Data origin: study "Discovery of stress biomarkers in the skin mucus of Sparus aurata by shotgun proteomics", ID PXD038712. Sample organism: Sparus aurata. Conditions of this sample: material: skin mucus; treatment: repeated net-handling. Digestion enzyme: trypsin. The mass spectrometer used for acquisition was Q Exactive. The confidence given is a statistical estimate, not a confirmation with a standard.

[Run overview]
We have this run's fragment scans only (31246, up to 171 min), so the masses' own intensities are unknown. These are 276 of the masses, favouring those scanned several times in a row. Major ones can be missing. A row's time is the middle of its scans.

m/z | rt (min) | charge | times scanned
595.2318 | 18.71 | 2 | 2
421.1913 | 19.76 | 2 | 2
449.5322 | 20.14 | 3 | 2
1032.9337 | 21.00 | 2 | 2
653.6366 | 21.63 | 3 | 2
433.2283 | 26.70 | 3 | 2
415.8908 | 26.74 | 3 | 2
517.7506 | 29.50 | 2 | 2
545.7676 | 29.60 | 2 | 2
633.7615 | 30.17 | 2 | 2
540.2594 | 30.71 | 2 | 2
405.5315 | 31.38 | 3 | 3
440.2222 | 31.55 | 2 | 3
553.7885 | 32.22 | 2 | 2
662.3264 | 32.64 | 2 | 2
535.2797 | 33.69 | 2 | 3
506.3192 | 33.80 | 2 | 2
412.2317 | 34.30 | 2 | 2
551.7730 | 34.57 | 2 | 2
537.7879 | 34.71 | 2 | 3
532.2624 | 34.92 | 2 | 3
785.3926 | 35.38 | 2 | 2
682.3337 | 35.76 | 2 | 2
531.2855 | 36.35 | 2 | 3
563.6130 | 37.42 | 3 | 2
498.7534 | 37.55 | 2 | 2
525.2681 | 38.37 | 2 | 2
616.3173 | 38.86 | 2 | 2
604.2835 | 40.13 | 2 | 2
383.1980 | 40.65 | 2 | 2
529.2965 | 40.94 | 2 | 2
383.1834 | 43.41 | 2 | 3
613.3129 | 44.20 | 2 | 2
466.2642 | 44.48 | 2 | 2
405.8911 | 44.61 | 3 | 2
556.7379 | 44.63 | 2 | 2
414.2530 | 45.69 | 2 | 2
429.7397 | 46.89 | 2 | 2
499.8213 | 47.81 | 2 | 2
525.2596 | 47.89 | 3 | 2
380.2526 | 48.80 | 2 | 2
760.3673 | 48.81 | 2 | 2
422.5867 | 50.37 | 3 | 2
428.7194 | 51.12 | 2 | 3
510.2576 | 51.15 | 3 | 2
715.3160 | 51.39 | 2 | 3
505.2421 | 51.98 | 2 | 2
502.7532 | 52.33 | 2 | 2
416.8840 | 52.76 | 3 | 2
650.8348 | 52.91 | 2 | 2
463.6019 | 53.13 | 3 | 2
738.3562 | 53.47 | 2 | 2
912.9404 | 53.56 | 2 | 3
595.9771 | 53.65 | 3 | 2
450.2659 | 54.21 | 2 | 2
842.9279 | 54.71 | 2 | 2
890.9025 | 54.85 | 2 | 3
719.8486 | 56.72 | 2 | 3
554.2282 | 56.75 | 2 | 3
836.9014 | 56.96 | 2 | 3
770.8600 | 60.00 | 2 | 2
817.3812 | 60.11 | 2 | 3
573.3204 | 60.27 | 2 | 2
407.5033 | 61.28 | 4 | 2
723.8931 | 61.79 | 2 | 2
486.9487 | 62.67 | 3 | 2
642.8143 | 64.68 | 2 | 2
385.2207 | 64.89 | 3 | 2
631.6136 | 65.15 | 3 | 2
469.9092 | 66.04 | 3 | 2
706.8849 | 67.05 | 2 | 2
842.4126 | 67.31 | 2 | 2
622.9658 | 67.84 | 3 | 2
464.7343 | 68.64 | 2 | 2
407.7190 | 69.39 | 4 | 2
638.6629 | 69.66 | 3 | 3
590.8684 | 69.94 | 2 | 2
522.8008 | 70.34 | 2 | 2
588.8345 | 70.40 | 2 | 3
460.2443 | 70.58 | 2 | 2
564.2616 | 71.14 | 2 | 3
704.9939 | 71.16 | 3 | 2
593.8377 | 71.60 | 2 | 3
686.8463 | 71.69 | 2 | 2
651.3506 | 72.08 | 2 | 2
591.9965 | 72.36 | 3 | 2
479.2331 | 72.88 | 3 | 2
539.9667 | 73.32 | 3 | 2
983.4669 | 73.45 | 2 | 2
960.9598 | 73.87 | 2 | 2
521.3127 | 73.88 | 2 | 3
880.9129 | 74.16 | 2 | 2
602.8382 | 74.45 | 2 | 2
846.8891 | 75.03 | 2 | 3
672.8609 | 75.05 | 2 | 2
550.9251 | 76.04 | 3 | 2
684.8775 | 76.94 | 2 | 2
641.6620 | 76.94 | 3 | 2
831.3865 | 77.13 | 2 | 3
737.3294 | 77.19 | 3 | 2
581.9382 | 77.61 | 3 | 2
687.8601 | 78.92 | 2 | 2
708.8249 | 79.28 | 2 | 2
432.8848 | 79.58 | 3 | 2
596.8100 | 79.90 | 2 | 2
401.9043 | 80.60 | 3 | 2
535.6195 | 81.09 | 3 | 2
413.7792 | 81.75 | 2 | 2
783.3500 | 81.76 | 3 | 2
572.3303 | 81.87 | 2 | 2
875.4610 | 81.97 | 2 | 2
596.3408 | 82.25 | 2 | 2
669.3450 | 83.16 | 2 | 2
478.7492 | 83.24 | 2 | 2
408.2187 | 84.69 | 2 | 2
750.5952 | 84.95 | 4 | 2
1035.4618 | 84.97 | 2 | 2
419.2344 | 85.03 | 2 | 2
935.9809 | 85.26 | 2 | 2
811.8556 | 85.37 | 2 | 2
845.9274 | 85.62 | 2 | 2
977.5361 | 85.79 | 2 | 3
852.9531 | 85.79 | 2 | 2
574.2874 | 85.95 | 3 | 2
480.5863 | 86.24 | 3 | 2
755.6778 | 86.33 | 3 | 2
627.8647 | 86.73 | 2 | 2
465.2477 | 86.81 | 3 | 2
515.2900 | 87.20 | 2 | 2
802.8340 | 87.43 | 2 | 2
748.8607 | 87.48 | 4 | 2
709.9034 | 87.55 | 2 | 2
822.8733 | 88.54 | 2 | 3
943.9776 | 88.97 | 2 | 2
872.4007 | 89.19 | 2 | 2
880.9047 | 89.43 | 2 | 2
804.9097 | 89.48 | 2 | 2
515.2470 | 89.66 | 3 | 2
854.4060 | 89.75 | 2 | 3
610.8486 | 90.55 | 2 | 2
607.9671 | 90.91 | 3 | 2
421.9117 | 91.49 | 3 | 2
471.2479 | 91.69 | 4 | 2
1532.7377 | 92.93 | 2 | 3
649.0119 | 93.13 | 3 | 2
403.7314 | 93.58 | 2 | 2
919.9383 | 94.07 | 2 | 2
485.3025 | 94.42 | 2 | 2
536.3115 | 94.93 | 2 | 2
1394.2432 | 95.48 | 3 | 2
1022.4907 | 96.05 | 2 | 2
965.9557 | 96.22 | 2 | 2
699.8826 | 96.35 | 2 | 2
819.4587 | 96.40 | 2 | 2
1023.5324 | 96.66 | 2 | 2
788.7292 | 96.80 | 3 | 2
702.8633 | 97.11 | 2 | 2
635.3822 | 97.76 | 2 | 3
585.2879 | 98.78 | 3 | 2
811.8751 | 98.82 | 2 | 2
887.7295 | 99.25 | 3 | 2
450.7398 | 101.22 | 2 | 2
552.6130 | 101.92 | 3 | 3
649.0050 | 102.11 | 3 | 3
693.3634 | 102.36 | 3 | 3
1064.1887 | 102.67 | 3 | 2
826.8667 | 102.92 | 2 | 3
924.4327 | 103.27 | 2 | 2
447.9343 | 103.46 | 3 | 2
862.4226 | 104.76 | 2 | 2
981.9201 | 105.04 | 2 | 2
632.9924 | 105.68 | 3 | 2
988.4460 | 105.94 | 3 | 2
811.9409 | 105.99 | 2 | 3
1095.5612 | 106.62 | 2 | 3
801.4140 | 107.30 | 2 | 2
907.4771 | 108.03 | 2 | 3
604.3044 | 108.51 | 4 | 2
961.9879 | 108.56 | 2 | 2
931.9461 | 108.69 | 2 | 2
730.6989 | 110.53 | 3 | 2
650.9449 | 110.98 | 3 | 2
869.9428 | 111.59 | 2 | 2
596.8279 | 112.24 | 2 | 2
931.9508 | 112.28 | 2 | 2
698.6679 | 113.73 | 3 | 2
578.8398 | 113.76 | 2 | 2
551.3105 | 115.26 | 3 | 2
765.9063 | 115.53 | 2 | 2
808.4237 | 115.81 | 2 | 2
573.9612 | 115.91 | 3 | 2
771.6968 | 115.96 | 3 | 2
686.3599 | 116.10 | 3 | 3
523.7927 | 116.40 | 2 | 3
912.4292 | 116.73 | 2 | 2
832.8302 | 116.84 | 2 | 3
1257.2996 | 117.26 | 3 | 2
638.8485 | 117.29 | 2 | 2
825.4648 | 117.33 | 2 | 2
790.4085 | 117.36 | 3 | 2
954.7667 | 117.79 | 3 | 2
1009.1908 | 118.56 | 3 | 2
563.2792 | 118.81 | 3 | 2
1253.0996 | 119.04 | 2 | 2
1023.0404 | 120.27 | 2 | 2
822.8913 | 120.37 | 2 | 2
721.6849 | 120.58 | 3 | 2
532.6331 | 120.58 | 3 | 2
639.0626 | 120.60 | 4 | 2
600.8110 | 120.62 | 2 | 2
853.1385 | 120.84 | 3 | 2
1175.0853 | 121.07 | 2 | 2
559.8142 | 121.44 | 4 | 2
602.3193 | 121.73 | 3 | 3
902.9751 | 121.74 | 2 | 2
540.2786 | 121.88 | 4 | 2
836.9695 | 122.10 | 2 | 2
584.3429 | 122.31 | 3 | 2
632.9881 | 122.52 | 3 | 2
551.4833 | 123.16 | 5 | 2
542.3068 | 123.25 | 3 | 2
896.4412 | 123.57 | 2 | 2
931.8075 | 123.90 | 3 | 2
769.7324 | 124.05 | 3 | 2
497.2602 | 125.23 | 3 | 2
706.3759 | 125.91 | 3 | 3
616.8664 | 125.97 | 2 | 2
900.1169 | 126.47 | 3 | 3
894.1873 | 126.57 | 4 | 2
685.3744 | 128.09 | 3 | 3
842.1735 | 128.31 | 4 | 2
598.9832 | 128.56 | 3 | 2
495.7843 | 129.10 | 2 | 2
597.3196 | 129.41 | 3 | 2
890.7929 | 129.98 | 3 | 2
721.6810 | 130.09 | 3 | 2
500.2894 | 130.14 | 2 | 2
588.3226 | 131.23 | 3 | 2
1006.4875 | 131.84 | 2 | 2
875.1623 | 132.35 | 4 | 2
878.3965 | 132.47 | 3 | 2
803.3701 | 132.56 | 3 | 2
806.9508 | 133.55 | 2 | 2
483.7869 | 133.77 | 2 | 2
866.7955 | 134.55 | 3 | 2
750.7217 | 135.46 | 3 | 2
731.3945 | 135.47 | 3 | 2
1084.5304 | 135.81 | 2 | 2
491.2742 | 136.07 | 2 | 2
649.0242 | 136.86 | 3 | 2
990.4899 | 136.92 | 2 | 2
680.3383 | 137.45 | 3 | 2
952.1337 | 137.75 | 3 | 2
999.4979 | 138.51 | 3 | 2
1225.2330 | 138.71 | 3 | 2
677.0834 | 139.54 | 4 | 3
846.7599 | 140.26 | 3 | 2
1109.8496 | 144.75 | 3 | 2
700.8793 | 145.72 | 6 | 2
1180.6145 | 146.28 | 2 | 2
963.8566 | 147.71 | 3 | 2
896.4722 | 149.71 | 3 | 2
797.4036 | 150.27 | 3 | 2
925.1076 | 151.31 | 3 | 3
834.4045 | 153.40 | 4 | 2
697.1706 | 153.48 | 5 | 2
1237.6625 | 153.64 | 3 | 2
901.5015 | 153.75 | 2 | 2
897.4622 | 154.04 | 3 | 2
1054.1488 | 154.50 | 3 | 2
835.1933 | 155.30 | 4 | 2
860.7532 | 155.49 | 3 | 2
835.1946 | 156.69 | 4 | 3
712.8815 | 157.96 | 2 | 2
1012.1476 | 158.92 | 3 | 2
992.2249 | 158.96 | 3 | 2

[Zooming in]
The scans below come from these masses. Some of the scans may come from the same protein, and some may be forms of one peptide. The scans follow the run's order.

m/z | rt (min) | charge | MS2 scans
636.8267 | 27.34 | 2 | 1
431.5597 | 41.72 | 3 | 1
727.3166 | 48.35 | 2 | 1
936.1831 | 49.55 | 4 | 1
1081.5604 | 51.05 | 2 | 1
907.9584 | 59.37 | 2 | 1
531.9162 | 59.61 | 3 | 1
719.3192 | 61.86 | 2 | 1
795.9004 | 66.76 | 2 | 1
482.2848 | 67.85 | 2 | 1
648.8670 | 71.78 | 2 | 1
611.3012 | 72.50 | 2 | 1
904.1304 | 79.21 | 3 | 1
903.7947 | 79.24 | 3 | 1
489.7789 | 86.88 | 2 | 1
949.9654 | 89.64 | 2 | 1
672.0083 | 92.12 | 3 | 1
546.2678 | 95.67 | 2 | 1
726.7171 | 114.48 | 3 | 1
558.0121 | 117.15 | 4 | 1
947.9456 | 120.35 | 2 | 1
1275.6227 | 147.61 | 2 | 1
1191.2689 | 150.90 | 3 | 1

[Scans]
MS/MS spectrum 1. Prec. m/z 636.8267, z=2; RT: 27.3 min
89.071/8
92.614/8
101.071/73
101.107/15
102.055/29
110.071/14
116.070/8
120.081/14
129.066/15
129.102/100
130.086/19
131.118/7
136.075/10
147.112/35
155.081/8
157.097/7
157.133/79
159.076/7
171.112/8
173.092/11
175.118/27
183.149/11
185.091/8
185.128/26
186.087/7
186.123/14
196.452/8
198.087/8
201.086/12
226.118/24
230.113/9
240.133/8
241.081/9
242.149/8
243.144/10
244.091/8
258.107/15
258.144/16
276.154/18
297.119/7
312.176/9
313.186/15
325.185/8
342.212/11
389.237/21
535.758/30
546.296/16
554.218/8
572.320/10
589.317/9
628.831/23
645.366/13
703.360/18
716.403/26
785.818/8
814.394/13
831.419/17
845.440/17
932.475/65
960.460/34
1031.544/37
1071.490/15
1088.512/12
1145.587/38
Sequence: ALQEQNAELEK
Conf.: 0.99
Also possible: nothing close
Peak annotations:
  101.071 imm Q
  101.107 imm K
  102.055 imm E
  129.102 y1-H2O
  130.086 y1-NH3
  147.112 y1
  157.133 a2
  185.128 b2
  258.144 y2-H2O
  276.154 y2
  313.186 b3
  389.237 y3
  535.758 y9-H2O++
  589.317 y5
  703.360 y6
  814.394 y7-NH3
  831.419 y7
  960.460 y8
  1071.490 y9-NH3
  1088.512 y9
Apparently also in the isolation window: KNVSEAVANSVR/2 at m/z 637.35, with y1 175.118, b2 243.144, b3 342.212, y5 546.296, y6 645.366, y7 716.403, y8 845.440, y9 932.475, y10 1031.544, y11 1145.587

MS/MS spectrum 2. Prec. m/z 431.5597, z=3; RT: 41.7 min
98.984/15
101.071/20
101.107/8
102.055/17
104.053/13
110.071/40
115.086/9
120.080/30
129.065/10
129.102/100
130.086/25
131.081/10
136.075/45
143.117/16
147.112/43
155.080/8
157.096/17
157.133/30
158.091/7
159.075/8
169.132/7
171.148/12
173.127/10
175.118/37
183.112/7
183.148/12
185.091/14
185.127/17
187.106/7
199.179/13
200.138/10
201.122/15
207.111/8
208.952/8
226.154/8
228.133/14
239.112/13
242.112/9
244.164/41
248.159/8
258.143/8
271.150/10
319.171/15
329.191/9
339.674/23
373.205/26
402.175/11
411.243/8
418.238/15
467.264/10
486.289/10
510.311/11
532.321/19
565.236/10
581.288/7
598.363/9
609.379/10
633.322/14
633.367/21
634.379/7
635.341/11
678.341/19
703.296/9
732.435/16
Sequence: HTYYAQVSVPK
Conf.: 0.99
Also possible: nothing close
Peak annotations:
  101.071 imm Q
  101.107 imm K
  110.071 imm H
  129.102 y1-H2O
  130.086 y1-NH3
  136.075 imm Y
  147.112 y1
  226.154 y2-H2O
  239.112 b2
  244.164 y2
  402.175 b3
  565.236 b4

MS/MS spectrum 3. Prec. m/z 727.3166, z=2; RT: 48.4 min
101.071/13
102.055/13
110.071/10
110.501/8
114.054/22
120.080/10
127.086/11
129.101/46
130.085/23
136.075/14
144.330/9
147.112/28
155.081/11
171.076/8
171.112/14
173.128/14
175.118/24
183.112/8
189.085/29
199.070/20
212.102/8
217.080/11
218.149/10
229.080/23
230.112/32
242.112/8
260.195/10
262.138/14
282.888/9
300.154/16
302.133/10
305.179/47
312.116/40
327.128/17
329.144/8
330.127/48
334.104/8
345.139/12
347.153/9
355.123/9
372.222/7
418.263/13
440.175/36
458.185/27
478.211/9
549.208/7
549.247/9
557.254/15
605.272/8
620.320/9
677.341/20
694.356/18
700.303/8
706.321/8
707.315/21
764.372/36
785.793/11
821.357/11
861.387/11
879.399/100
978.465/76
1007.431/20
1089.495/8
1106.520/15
Sequence: LGEM(+15.99)WNGTASEDK
Conf.: 0.90
Also possible: nothing close
Peak annotations:
  102.055 imm E
  129.101 y1-H2O
  130.085 y1-NH3
  147.112 y1
  171.112 b2
  262.138 y2
  300.154 b3
  478.211 y4
  549.247 y5
  707.315 y7
  821.357 y8
  1007.431 y9

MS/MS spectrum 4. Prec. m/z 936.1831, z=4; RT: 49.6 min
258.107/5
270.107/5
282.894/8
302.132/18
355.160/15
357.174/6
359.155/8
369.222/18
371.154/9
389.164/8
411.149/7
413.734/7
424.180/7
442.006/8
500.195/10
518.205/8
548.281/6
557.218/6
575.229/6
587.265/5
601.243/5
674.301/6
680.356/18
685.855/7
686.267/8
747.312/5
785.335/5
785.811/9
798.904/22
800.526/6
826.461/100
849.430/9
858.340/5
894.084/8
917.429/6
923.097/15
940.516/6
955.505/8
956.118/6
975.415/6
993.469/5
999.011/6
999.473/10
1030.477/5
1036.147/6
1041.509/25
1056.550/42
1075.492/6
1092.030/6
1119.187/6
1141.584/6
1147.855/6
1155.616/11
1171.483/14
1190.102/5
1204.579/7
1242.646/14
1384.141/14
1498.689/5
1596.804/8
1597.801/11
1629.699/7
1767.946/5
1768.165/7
Sequence: TAESETQEVSGSESHTPSAETPEQSVTEPPKEEVK
Conf.: 0.99
Also possible: nothing close
Peak annotations:
  258.107 internal QE
  302.132 b3
  355.160 internal PEQ
  357.174 internal QEV
  359.155 internal ETQ
  371.154 b4-H2O
  389.164 b4
  413.734 y7++
  500.195 b5-H2O
  518.205 b5
  601.243 b6-H2O
  680.356 internal PPKEEV
  685.855 y12++
  747.312 b7
  798.904 y14++
  826.461 y7
  849.430 y15++
  858.340 b8-H2O
  894.084 y25+++
  923.097 y26+++
  955.505 y8
  956.118 y27+++
  975.415 b9
  1041.509 y19++
  1056.550 y9
  1075.492 y30+++
  1092.030 y20++
  1155.616 y10
  1242.646 y11
  1384.141 y26++
  1596.804 y14
  1597.801 y14 isotope

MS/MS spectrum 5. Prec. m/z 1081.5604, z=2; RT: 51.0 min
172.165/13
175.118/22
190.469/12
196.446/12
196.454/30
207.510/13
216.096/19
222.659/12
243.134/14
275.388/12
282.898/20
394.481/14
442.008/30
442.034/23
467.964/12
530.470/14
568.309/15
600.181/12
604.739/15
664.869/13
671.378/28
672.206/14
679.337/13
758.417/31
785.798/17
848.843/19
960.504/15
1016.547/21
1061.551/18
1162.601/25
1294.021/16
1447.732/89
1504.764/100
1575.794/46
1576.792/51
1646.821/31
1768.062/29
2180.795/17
Sequence: VINTSAAGPSTTTTTSPSQAIR at M+1
Conf.: 0.90
Also possible: nothing close
Peak annotations:
  175.118 y1
  216.096 internal NT
  568.309 b6-H2O
  671.378 y6
  758.417 y7
  960.504 y9
  1061.551 y10
  1162.601 y11
  1447.732 y14
  1504.764 y15
  1575.794 y16
  1576.792 y16 isotope
  1646.821 y17

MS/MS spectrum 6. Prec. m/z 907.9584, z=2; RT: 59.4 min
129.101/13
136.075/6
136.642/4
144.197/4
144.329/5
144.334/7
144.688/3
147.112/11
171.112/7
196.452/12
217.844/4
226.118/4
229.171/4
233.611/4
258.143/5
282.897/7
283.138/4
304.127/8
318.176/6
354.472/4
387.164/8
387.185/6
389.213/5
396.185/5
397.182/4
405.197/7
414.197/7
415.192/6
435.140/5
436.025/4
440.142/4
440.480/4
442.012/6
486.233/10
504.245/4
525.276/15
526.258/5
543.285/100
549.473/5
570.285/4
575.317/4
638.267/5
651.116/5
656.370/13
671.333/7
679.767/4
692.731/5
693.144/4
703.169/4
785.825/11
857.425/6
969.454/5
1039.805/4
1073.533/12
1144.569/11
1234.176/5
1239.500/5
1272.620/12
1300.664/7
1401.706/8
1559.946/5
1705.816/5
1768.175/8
Sequence: TPGGTTGVAGC(+57.02)TVIPGAGNK
Conf.: 0.99
Also possible: nothing close
Peak annotations:
  129.101 y1-H2O
  147.112 y1
  171.112 a2
  226.118 internal PGA
  258.143 internal TGV
  283.138 internal PGAG
  318.176 y3
  389.213 y4
  396.185 b5-H2O
  397.182 internal PGAGN
  414.197 b5
  526.258 y6-NH3
  543.285 y6
  656.370 y7
  671.333 b8
  857.425 y19++
  1073.533 y11
  1144.569 y12
  1272.620 b14
  1300.664 y14
  1401.706 y15

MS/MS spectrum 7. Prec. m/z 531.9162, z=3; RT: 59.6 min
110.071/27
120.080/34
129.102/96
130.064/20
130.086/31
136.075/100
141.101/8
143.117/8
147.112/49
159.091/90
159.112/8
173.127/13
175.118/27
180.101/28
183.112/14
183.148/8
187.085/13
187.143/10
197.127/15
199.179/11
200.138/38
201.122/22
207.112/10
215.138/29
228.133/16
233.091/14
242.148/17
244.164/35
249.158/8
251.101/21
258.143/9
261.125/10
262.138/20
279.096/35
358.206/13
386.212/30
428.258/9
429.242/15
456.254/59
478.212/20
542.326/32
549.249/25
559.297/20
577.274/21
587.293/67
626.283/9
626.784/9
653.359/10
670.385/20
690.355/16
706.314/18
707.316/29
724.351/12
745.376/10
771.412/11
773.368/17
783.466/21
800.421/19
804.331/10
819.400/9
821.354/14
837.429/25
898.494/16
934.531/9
Against scan 3, the neutral mass is about 140.11 Da heavier. The peaks in common include scan 3's y1, y2, y4, y5, y7 and y8.
Sequence: RLGEMWNGTASEDK
Conf.: 0.99
Also possible: nothing close
Peak annotations:
  129.102 y1-H2O
  130.086 y1-NH3
  147.112 y1
  159.091 imm W
  187.085 y3-H2O++
  262.138 y2
  428.258 a4
  456.254 b4
  478.212 y4
  549.249 y5
  559.297 a5
  587.293 b5
  707.316 y7
  745.376 a6
  773.368 b6
  804.331 y8-NH3
  821.354 y8

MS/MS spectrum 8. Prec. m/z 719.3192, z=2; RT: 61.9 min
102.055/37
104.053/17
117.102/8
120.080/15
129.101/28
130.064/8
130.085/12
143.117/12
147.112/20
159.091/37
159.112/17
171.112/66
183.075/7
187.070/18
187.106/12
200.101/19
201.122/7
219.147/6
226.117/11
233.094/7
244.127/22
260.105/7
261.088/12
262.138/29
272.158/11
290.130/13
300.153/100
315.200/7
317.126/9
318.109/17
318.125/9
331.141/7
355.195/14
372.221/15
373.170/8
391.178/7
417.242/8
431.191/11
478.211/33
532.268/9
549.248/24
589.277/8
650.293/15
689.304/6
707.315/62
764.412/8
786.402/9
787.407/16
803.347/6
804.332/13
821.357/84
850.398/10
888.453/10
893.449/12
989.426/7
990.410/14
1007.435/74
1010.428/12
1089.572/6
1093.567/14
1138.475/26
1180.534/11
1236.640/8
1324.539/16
Relative to scan 3, the neutral mass is about 15.99 Da lighter. Recurring here: that scan's b3, y1, y2, y4, y5, y7, y8 and y9.
Sequence: LGEMWNGTASEDK
Conf.: 0.99
Also possible: nothing close
Peak annotations:
  102.055 imm E
  104.053 imm M
  129.101 y1-H2O
  130.085 y1-NH3
  143.117 a2
  147.112 y1
  159.091 imm W
  171.112 b2
  187.070 internal GE
  233.094 internal EM-CO
  244.127 y2-H2O
  261.088 internal EM
  262.138 y2
  272.158 a3
  290.130 internal MW-CO
  300.153 b3
  318.109 internal GEM
  318.125 internal MW
  373.170 y3-H2O
  391.178 y3
  431.191 b4
  478.211 y4
  549.248 y5
  650.293 y6
  689.304 y7-H2O
  707.315 y7
  803.347 y8-H2O
  804.332 y8-NH3
  821.357 y8
  989.426 y9-H2O
  990.410 y9-NH3
  1007.435 y9
  1138.475 y10
  1324.539 y12

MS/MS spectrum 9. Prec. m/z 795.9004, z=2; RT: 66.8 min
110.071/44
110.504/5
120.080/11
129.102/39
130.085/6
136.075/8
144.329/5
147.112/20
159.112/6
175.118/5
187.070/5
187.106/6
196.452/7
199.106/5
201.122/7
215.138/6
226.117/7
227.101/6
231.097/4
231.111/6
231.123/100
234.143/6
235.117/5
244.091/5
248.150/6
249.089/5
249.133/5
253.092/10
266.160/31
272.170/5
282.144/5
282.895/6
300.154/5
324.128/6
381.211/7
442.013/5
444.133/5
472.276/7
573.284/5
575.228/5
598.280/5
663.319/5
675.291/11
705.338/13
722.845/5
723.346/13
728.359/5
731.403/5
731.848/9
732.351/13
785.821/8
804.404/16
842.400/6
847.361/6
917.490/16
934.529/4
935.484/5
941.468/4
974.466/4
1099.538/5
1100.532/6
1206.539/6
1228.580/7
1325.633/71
Sequence: KHPEASVNFAEFSK
Conf.: 0.99
Also possible: nothing close
Peak annotations:
  110.071 imm H
  120.080 imm F
  129.102 y1-H2O
  130.085 y1-NH3
  147.112 y1
  234.143 y2
  248.150 b2-H2O
  249.133 b2-NH3
  266.160 b2
  381.211 y3
  598.280 internal PEASVN
  663.319 y12++
  722.845 b13++
  728.359 y6
  731.848 y13++
  732.351 y13++ isotope
  842.400 y7
  941.468 y8
  1099.538 y10
  1228.580 y11
  1325.633 y12

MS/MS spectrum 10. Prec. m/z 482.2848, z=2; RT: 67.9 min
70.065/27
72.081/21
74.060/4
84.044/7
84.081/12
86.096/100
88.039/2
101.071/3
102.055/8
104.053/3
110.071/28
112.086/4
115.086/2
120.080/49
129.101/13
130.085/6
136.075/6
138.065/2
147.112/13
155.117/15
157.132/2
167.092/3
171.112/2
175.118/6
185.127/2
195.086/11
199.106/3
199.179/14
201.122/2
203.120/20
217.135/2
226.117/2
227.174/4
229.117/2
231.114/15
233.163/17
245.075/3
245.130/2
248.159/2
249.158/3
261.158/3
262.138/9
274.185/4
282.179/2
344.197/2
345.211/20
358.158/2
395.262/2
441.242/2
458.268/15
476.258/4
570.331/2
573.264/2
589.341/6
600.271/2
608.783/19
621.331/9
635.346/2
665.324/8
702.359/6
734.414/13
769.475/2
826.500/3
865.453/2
Sequence: HGPLALIDK
Conf.: 0.99
Also possible: nothing close
Peak annotations:
  70.065 imm P
  84.081 imm K-NH3
  86.096 imm L/I
  88.039 imm D
  110.071 imm H
  129.101 y1-H2O
  130.085 y1-NH3
  147.112 y1
  167.092 a2
  195.086 b2
  262.138 y2
  282.179 internal PLA
  395.262 internal PLAL
  476.258 b5
  589.341 b6
  769.475 y7
  826.500 y8

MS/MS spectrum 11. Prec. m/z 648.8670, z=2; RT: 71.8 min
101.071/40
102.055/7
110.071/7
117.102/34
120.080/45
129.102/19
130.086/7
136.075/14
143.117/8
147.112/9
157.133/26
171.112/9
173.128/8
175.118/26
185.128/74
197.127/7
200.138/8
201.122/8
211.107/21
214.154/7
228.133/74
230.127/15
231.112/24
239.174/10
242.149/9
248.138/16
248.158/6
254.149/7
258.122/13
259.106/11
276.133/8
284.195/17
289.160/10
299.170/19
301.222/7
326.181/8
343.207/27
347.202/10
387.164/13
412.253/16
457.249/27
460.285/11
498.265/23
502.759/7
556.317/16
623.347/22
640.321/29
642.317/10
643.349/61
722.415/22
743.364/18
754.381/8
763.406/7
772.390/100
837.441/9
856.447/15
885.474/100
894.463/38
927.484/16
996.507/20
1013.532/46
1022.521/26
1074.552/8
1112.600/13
Sequence: LAVQLESVNPAR
Conf.: 0.99
Also possible: nothing close
Peak annotations:
  101.071 imm Q
  102.055 imm E
  143.117 internal AV-CO
  157.133 a2
  171.112 internal AV
  175.118 y1
  185.128 b2
  200.138 internal VQ-CO
  214.154 internal QL-CO
  228.133 internal VQ
  242.149 internal QL
  284.195 b3
  299.170 internal AVQ
  326.181 y3-NH3
  343.207 y3
  412.253 b4
  457.249 y4
  498.265 y9-H2O++
  556.317 y5
  643.349 y6
  754.381 y7-H2O
  772.390 y7
  885.474 y8
  996.507 y9-NH3
  1013.532 y9
  1112.600 y10
Apparently also in the isolation window: QFQGDVYLTAR/2 at m/z 649.33, with b2 276.133, y3 347.202, y4 460.285, y5 623.347, y6 722.415, y7 837.441, y8 894.463, y9 1022.521

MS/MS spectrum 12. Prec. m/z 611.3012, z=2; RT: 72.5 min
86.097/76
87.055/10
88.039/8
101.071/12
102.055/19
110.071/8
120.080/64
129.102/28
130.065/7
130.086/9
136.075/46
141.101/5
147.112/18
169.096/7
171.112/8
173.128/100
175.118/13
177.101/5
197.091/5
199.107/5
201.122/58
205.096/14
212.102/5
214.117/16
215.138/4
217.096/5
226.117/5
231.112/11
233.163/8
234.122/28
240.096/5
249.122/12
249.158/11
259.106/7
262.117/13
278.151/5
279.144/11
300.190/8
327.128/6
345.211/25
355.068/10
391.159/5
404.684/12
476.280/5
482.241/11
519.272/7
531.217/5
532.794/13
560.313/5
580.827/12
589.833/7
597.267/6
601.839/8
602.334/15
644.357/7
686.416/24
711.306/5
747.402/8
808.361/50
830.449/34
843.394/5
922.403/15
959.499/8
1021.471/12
Sequence: SIVNPNDGFMK
Conf.: 0.99
Also possible: nothing close
Peak annotations:
  86.097 imm L/I
  87.055 imm N
  88.039 imm D
  120.080 imm F
  129.102 y1-H2O
  130.086 y1-NH3
  147.112 y1
  173.128 a2
  177.101 internal GF-CO
  201.122 b2
  205.096 internal GF
  212.102 internal NP
  214.117 internal VN
  278.151 y2
  300.190 b3
  327.128 internal PND
  404.684 y7++
  482.241 y4
  531.217 internal PNDGF
  597.267 y5
  711.306 y6
  808.361 y7
  922.403 y8
  1021.471 y9

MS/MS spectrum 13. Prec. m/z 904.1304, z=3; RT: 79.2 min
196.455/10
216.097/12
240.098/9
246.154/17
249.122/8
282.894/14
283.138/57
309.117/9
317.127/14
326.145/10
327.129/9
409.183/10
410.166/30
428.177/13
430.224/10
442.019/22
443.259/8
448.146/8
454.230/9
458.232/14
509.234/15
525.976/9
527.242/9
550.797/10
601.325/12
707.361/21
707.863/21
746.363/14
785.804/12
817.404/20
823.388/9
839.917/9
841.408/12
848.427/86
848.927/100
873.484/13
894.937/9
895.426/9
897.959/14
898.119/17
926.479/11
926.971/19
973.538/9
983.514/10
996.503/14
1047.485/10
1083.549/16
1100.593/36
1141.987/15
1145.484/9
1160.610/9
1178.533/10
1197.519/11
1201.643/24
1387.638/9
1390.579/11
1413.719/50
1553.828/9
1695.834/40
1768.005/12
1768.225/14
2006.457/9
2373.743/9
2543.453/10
Sequence: QSQTVSNLGVPGQPDTPEVTREELK at M+1
Conf.: 0.90
Also possible: nothing close
Peak annotations:
  216.097 b2
  283.138 internal PGQ
  326.145 b3-H2O
  327.129 b3-NH3
  428.177 b4-NH3
  527.242 b5-NH3
  550.797 y9++
  601.325 y10++
  707.361 y12++
  707.863 y12++ isotope
  839.917 y15-NH3++
  841.408 b8-NH3
  848.427 y15++
  848.927 y15++ isotope
  897.959 y16++
  898.119 precursor-NH3+++
  926.479 y17++
  996.503 b10-H2O
  1083.549 y20++
  1100.593 y9
  1201.643 y10
  1413.719 y12
  1695.834 y15

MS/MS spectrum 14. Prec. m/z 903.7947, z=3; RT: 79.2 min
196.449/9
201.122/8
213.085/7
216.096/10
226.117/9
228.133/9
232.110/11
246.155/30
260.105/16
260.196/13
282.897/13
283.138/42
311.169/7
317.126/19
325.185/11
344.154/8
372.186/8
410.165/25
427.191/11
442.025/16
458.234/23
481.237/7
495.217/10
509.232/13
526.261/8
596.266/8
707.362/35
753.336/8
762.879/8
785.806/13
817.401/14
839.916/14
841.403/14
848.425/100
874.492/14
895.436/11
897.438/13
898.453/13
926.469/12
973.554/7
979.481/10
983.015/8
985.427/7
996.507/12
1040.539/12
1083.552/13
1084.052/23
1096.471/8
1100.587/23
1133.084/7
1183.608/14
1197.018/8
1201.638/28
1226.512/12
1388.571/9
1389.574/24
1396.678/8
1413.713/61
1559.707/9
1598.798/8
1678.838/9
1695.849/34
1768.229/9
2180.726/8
Sequence: QSQTVSNLGVPGQPDTPEVTREELK
Conf.: 0.99
Also possible: nothing close
Peak annotations:
  201.122 internal TV
  213.085 internal PD
  216.096 b2
  226.117 internal QP
  228.133 internal NL
  260.196 y2
  283.138 internal PGQ
  311.169 internal GVPG
  344.154 b3
  372.186 internal SNLG
  427.191 b4-H2O
  495.217 internal PGQPD
  526.261 b5-H2O
  596.266 internal PGQPDT
  707.362 y12++
  762.879 y13-NH3++
  839.916 y15-NH3++
  841.403 b8-NH3
  848.425 y15++
  874.492 y7
  897.438 b9-H2O
  926.469 y17++
  983.015 y18++
  996.507 b10-H2O
  1083.552 y20++
  1084.052 y20++ isotope
  1100.587 y9
  1133.084 y21++
  1183.608 y22++
  1201.638 y10
  1396.678 y12-NH3
  1413.713 y12
  1598.798 y14
  1678.838 y15-NH3
  1695.849 y15

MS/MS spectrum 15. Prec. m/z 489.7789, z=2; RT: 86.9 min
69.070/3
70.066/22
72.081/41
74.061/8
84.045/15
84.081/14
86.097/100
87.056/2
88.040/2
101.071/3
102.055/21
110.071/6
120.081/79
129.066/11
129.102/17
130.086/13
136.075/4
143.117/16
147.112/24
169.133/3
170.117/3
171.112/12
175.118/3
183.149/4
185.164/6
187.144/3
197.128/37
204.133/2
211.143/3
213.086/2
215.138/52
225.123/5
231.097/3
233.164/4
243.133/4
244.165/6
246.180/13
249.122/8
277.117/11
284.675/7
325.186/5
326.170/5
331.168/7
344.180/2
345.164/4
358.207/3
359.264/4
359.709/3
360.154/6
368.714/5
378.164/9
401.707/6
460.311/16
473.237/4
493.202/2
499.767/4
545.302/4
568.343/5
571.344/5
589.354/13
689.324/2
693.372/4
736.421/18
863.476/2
Sequence: EIFETLVK
Conf.: 0.99
Also possible: nothing close
Peak annotations:
  72.081 imm V
  74.061 imm T
  84.045 imm E-H2O
  84.081 imm K-NH3
  86.097 imm L/I
  102.055 a1
  120.081 imm F
  129.102 y1-H2O
  130.086 y1-NH3
  147.112 y1
  213.086 internal ET-H2O
  215.138 a2
  225.123 b2-H2O
  231.097 internal ET
  243.133 b2
  246.180 y2
  249.122 internal FE-CO
  277.117 internal FE
  326.170 internal ETL-H2O
  344.180 internal ETL
  359.264 y3
  359.709 y6-H2O++
  360.154 internal FET-H2O
  368.714 y6++
  378.164 internal FET
  460.311 y4
  571.344 y5-H2O
  589.354 y5
  736.421 y6

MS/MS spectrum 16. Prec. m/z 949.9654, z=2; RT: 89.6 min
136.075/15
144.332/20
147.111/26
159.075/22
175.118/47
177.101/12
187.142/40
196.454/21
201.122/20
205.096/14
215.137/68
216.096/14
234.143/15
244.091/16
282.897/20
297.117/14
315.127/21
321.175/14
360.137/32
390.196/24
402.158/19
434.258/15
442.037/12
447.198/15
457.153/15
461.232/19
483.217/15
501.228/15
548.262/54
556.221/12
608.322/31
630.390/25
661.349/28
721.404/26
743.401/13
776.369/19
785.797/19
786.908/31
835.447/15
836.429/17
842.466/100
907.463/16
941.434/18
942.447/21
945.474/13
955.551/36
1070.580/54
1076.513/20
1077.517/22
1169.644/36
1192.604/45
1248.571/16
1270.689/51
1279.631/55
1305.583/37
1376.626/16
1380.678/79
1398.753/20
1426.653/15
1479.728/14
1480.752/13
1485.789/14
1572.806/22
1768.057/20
Sequence: TGSSSVTSGDLADISSLSSK
Conf.: 0.99
Also possible: nothing close
Peak annotations:
  147.111 y1
  159.075 b2
  234.143 y2
  315.127 b4-H2O
  321.175 y3
  402.158 b5-H2O
  434.258 y4
  501.228 b6-H2O
  608.322 y6
  721.404 y7
  836.429 y8
  907.463 y9
  941.434 precursor-NH3++
  1192.604 y12
  1279.631 y13
  1380.678 y14
  1479.728 y15

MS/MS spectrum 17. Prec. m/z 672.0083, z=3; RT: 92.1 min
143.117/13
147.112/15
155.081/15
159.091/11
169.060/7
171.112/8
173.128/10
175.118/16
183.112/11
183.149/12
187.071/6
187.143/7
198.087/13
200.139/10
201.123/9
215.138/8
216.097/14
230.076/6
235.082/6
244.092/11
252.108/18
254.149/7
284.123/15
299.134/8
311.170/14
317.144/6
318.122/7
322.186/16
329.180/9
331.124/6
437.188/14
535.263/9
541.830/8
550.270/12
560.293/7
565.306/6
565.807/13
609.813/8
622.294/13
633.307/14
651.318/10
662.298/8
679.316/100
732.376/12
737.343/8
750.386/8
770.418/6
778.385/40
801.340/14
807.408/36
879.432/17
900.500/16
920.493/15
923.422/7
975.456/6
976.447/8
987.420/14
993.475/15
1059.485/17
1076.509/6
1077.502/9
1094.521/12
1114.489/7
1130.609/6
Sequence: NHNALTVGITNTVGSSIC(+57.02)R
Conf.: 0.99
Also possible: nothing close
Peak annotations:
  143.117 internal GI-CO
  171.112 internal GI
  173.128 internal TV-CO
  175.118 y1
  183.112 internal TV-H2O
  187.143 internal LT-CO
  198.087 internal TN-H2O
  201.123 internal TV
  215.138 internal LT
  216.097 internal TN
  235.082 b2-NH3
  252.108 b2
  299.134 internal TNT-H2O
  311.170 internal ITN-H2O
  317.144 internal TNT
  318.122 y2-NH3
  329.180 internal ITN
  437.188 b4
  535.263 y4
  550.270 b5
  609.813 b12-H2O++
  622.294 y5
  633.307 b6-H2O
  651.318 b6
  679.316 y6
  732.376 b7-H2O
  750.386 b7
  778.385 y7
  807.408 b8
  879.432 y8
  920.493 b9
  975.456 y9-H2O
  976.447 y9-NH3
  993.475 y9
  1076.509 y10-H2O
  1077.502 y10-NH3
  1094.521 y10

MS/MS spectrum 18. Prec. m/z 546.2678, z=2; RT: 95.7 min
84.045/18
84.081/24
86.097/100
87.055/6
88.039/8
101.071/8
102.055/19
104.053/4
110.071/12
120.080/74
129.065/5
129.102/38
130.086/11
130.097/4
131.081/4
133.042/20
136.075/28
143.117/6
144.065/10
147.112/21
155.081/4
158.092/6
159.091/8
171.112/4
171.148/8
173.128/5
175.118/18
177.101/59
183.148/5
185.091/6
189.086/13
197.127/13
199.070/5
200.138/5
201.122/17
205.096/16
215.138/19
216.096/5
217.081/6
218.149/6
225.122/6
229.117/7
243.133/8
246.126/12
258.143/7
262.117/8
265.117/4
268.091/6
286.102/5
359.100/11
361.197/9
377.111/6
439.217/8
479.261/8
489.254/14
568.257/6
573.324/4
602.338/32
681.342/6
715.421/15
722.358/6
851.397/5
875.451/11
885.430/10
Sequence: DTC(+57.02)ILQWR
Conf.: 0.99
Also possible: nothing close
Peak annotations:
  84.045 imm Q-NH3
  86.097 imm L/I
  88.039 a1
  101.071 imm Q
  133.042 imm C(cam)
  158.092 y1-NH3
  159.091 imm W
  175.118 y1
  189.086 a2
  199.070 b2-H2O
  217.081 b2
  359.100 b3-H2O
  361.197 y2
  377.111 b3
  489.254 y3
  602.338 y4
  715.421 y5
  875.451 y6

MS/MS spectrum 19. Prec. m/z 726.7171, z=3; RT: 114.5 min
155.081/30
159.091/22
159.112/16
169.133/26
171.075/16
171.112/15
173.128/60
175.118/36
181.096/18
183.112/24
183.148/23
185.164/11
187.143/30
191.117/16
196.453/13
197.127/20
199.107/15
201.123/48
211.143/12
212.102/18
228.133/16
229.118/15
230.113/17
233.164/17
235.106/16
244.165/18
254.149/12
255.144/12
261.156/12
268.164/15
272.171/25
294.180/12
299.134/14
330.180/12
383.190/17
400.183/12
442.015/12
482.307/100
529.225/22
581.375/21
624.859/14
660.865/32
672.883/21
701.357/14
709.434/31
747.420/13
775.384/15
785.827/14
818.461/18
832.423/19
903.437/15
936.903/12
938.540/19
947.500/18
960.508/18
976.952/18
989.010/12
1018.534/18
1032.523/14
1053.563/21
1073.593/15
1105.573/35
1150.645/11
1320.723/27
Sequence: STQTEPTLPGLDTQQVPLPR
Conf.: 0.90
Also possible: nothing close
Peak annotations:
  171.075 b2-H2O
  175.118 y1
  255.144 y2-NH3
  268.164 internal LPG
  272.171 y2
  299.134 b3-H2O
  383.190 internal PGLD
  400.183 b4-H2O
  482.307 y4
  529.225 b5-H2O
  581.375 y5
  660.865 y12++
  709.434 y6
  938.540 y8
  1053.563 y9
  1320.723 y12

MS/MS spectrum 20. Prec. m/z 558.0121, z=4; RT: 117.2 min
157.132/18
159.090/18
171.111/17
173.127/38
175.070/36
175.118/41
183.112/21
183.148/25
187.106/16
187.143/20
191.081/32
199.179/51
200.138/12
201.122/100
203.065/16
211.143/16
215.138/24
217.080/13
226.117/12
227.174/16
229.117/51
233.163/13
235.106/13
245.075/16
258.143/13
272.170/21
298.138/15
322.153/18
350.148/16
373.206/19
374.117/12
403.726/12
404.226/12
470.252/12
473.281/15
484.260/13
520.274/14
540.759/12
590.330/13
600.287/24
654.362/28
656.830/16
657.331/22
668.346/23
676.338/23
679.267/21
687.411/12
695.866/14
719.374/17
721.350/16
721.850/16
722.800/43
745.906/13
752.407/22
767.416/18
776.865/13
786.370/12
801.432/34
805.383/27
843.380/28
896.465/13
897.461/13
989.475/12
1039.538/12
Sequence: DSLDLDEELC(+57.02)THFGIAHTR
Conf.: 0.99
Also possible: nothing close
Peak annotations:
  175.070 a2
  175.118 y1
  203.065 b2
  298.138 b3-H2O
  374.117 internal DEE
  484.260 y4
  520.274 y9++
  600.287 y10++
  654.362 y6
  656.830 y11++
  657.331 y11++ isotope
  721.350 y12++
  721.850 y12++ isotope
  776.865 y13-H2O++
  801.432 y7
  843.380 y14++
  1039.538 y9

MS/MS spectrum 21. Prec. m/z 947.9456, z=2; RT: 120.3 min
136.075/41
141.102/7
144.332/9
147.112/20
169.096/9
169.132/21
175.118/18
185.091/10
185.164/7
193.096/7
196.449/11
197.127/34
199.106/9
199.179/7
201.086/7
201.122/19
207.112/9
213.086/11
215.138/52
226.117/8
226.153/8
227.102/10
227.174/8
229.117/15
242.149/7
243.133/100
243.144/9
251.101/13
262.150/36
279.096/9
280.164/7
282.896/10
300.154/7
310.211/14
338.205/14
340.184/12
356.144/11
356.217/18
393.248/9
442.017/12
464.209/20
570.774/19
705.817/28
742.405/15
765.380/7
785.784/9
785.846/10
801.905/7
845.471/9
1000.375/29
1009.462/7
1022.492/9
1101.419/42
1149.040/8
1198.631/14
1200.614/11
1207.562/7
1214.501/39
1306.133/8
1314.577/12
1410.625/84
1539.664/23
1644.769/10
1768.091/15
Sequence: ELIEPVLTC(+57.02)FNDSDSR
Conf.: 0.99
Also possible: nothing close
Peak annotations:
  169.132 internal PV-CO
  175.118 y1
  197.127 internal PV
  199.106 internal EP-CO
  199.179 internal LI-CO
  215.138 a2
  227.102 internal EP
  227.174 internal LI
  243.133 b2
  262.150 y2
  310.211 internal PVL
  338.205 b3-H2O
  340.184 internal IEP
  356.217 b3
  464.209 y4
  705.817 y12++
  1000.375 y8
  1101.419 y9
  1214.501 y10
  1410.625 y12
  1539.664 y13

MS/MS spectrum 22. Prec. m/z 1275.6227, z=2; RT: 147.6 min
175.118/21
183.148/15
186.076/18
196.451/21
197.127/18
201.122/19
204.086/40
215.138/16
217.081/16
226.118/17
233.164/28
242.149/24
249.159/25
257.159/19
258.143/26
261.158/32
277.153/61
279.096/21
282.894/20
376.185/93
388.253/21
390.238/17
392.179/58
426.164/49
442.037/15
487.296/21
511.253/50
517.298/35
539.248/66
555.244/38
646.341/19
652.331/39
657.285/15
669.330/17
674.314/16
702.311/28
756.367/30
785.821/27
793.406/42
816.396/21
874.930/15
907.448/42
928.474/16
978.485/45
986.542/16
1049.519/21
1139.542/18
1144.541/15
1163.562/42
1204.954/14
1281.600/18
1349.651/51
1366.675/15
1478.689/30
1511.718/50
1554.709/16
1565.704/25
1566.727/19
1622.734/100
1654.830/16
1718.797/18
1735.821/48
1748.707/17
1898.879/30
Sequence: IFDYLYLGSEWNAANFEELQK
Conf.: 0.90
Also possible: nothing close
Peak annotations:
  217.081 internal SE
  233.164 a2
  242.149 internal LQ
  249.159 internal YL-CO
  257.159 y2-H2O
  258.143 y2-NH3
  261.158 b2
  277.153 internal YL
  279.096 internal DY
  376.185 b3
  388.253 y3
  390.238 internal LYL
  392.179 internal DYL
  426.164 internal FDY
  511.253 a4
  517.298 y4
  539.248 b4
  555.244 internal DYLY
  646.341 y5
  652.331 b5
  793.406 y6
  907.448 y7
  928.474 b7
  978.485 y8
  1049.519 y9
  1163.562 y10
  1349.651 y11
  1478.689 y12
  1554.709 b13-H2O
  1565.704 y13
  1622.734 y14
  1718.797 y15-NH3
  1735.821 y15
  1898.879 y16

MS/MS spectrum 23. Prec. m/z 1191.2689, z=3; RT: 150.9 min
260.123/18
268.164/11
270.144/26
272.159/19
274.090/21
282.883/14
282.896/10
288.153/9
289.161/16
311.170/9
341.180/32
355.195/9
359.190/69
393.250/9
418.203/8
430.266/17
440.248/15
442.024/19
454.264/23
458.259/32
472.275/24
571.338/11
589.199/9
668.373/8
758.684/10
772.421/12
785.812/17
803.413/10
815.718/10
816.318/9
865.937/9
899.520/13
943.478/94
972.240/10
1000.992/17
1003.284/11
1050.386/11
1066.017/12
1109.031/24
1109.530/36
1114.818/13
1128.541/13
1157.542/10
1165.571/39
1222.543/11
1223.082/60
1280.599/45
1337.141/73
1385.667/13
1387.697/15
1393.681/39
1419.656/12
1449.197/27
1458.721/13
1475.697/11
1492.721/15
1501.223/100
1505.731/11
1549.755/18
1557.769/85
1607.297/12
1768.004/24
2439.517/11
Sequence: VSTAVISQLLDDLSEDGVLNDLERESILEENR
Conf.: 0.90
Also possible: nothing close
Peak annotations:
  260.123 internal STA
  270.144 b3-H2O
  272.159 internal TAV
  288.153 b3
  289.161 y2
  341.180 b4-H2O
  359.190 b4
  418.203 y3
  430.266 a5
  440.248 b5-H2O
  458.259 b5
  571.338 b6
  899.520 b9
  943.478 y16++
  1000.992 y17++
  1109.031 y19++
  1109.530 y19++ isotope
  1165.571 y20++
  1223.082 y21++
  1280.599 y22++
  1337.141 y23++
  1387.697 y11
  1393.681 y24++
  1449.197 y25-NH3++
  1492.721 y26-NH3++
  1501.223 y26++
  1557.769 y27++
  1607.297 y28++

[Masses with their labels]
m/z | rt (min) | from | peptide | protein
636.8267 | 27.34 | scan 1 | ALQEQNAELEK | CGNL1
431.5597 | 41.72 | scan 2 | HTYYAQVSVPK | LTA4H
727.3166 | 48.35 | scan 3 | LGEM(+15.99)WNGTASEDK | High mobility group-T protein-like (A0A671YGC2)
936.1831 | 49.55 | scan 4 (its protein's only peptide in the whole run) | TAESETQEVSGSESHTPSAETPEQSVTEPPKEEVK | LRBA (rests on one peptide)
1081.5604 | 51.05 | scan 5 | VINTSAAGPSTTTTTSPSQAIR at M+1 | CHD8
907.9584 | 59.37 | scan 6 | TPGGTTGVAGC(+57.02)TVIPGAGNK | CHD8
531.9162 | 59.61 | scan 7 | RLGEMWNGTASEDK | High mobility group-T protein-like (A0A671YGC2)
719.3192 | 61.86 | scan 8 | LGEMWNGTASEDK | High mobility group-T protein-like (A0A671YGC2)
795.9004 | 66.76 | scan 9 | KHPEASVNFAEFSK | High mobility group-T protein-like (A0A671YGC2)
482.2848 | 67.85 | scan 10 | HGPLALIDK | GFPT2
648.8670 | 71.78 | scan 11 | LAVQLESVNPAR | SSH3
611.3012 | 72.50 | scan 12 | SIVNPNDGFMK | SSH3
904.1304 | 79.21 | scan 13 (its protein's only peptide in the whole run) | QSQTVSNLGVPGQPDTPEVTREELK at M+1 | INTS2 (rests on one peptide)
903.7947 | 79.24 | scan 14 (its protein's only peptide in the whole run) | QSQTVSNLGVPGQPDTPEVTREELK | INTS2 (rests on one peptide)
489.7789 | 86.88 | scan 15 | EIFETLVK | GFPT2
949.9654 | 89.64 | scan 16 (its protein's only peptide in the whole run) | TGSSSVTSGDLADISSLSSK | TP53BP1 (rests on one peptide)
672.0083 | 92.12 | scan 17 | NHNALTVGITNTVGSSIC(+57.02)R | GFPT2
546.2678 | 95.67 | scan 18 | DTC(+57.02)ILQWR | EML3
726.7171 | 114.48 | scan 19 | STQTEPTLPGLDTQQVPLPR | EML3
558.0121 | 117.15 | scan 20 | DSLDLDEELC(+57.02)THFGIAHTR | GFPT2
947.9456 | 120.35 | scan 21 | ELIEPVLTC(+57.02)FNDSDSR | VAC14
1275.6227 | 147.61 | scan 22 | IFDYLYLGSEWNAANFEELQK | SSH3
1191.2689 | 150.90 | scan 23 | VSTAVISQLLDDLSEDGVLNDLERESILEENR | CARD domain-containing protein (A0A671UWN0)

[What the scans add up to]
- Scans 3, 7, 8 and 9: 3 peptides of High mobility group-T protein-like (LOC115594324, A0A671YGC2). These scans cover residues 29-42 and 127-140 of its 206 residues.
- Scans 5 and 6: 2 peptides of Chromodomain-helicase-DNA-binding protein 8 (CHD8, A0A671XYC6). These scans cover residues 460-481 and 586-605 of its 2560 residues.
- Scans 10, 15, 17 and 20: 4 peptides of glutamine--fructose-6-phosphate transaminase (isomerizing) (GFPT2, A0A671WFI5). These scans cover residues 18-25, 77-95, 442-460 and 581-589 of its 685 residues.
- Scans 11, 12 and 22: 3 peptides of protein-serine/threonine phosphatase (SSH3, A0A671WYH6). These scans cover residues 91-102, 302-322 and 418-428 of its 521 residues.
- Scans 18 and 19: 2 peptides of EMAP like 3 (EML3, A0A671X4D2). These scans cover residues 138-157 and 965-972 of its 1003 residues.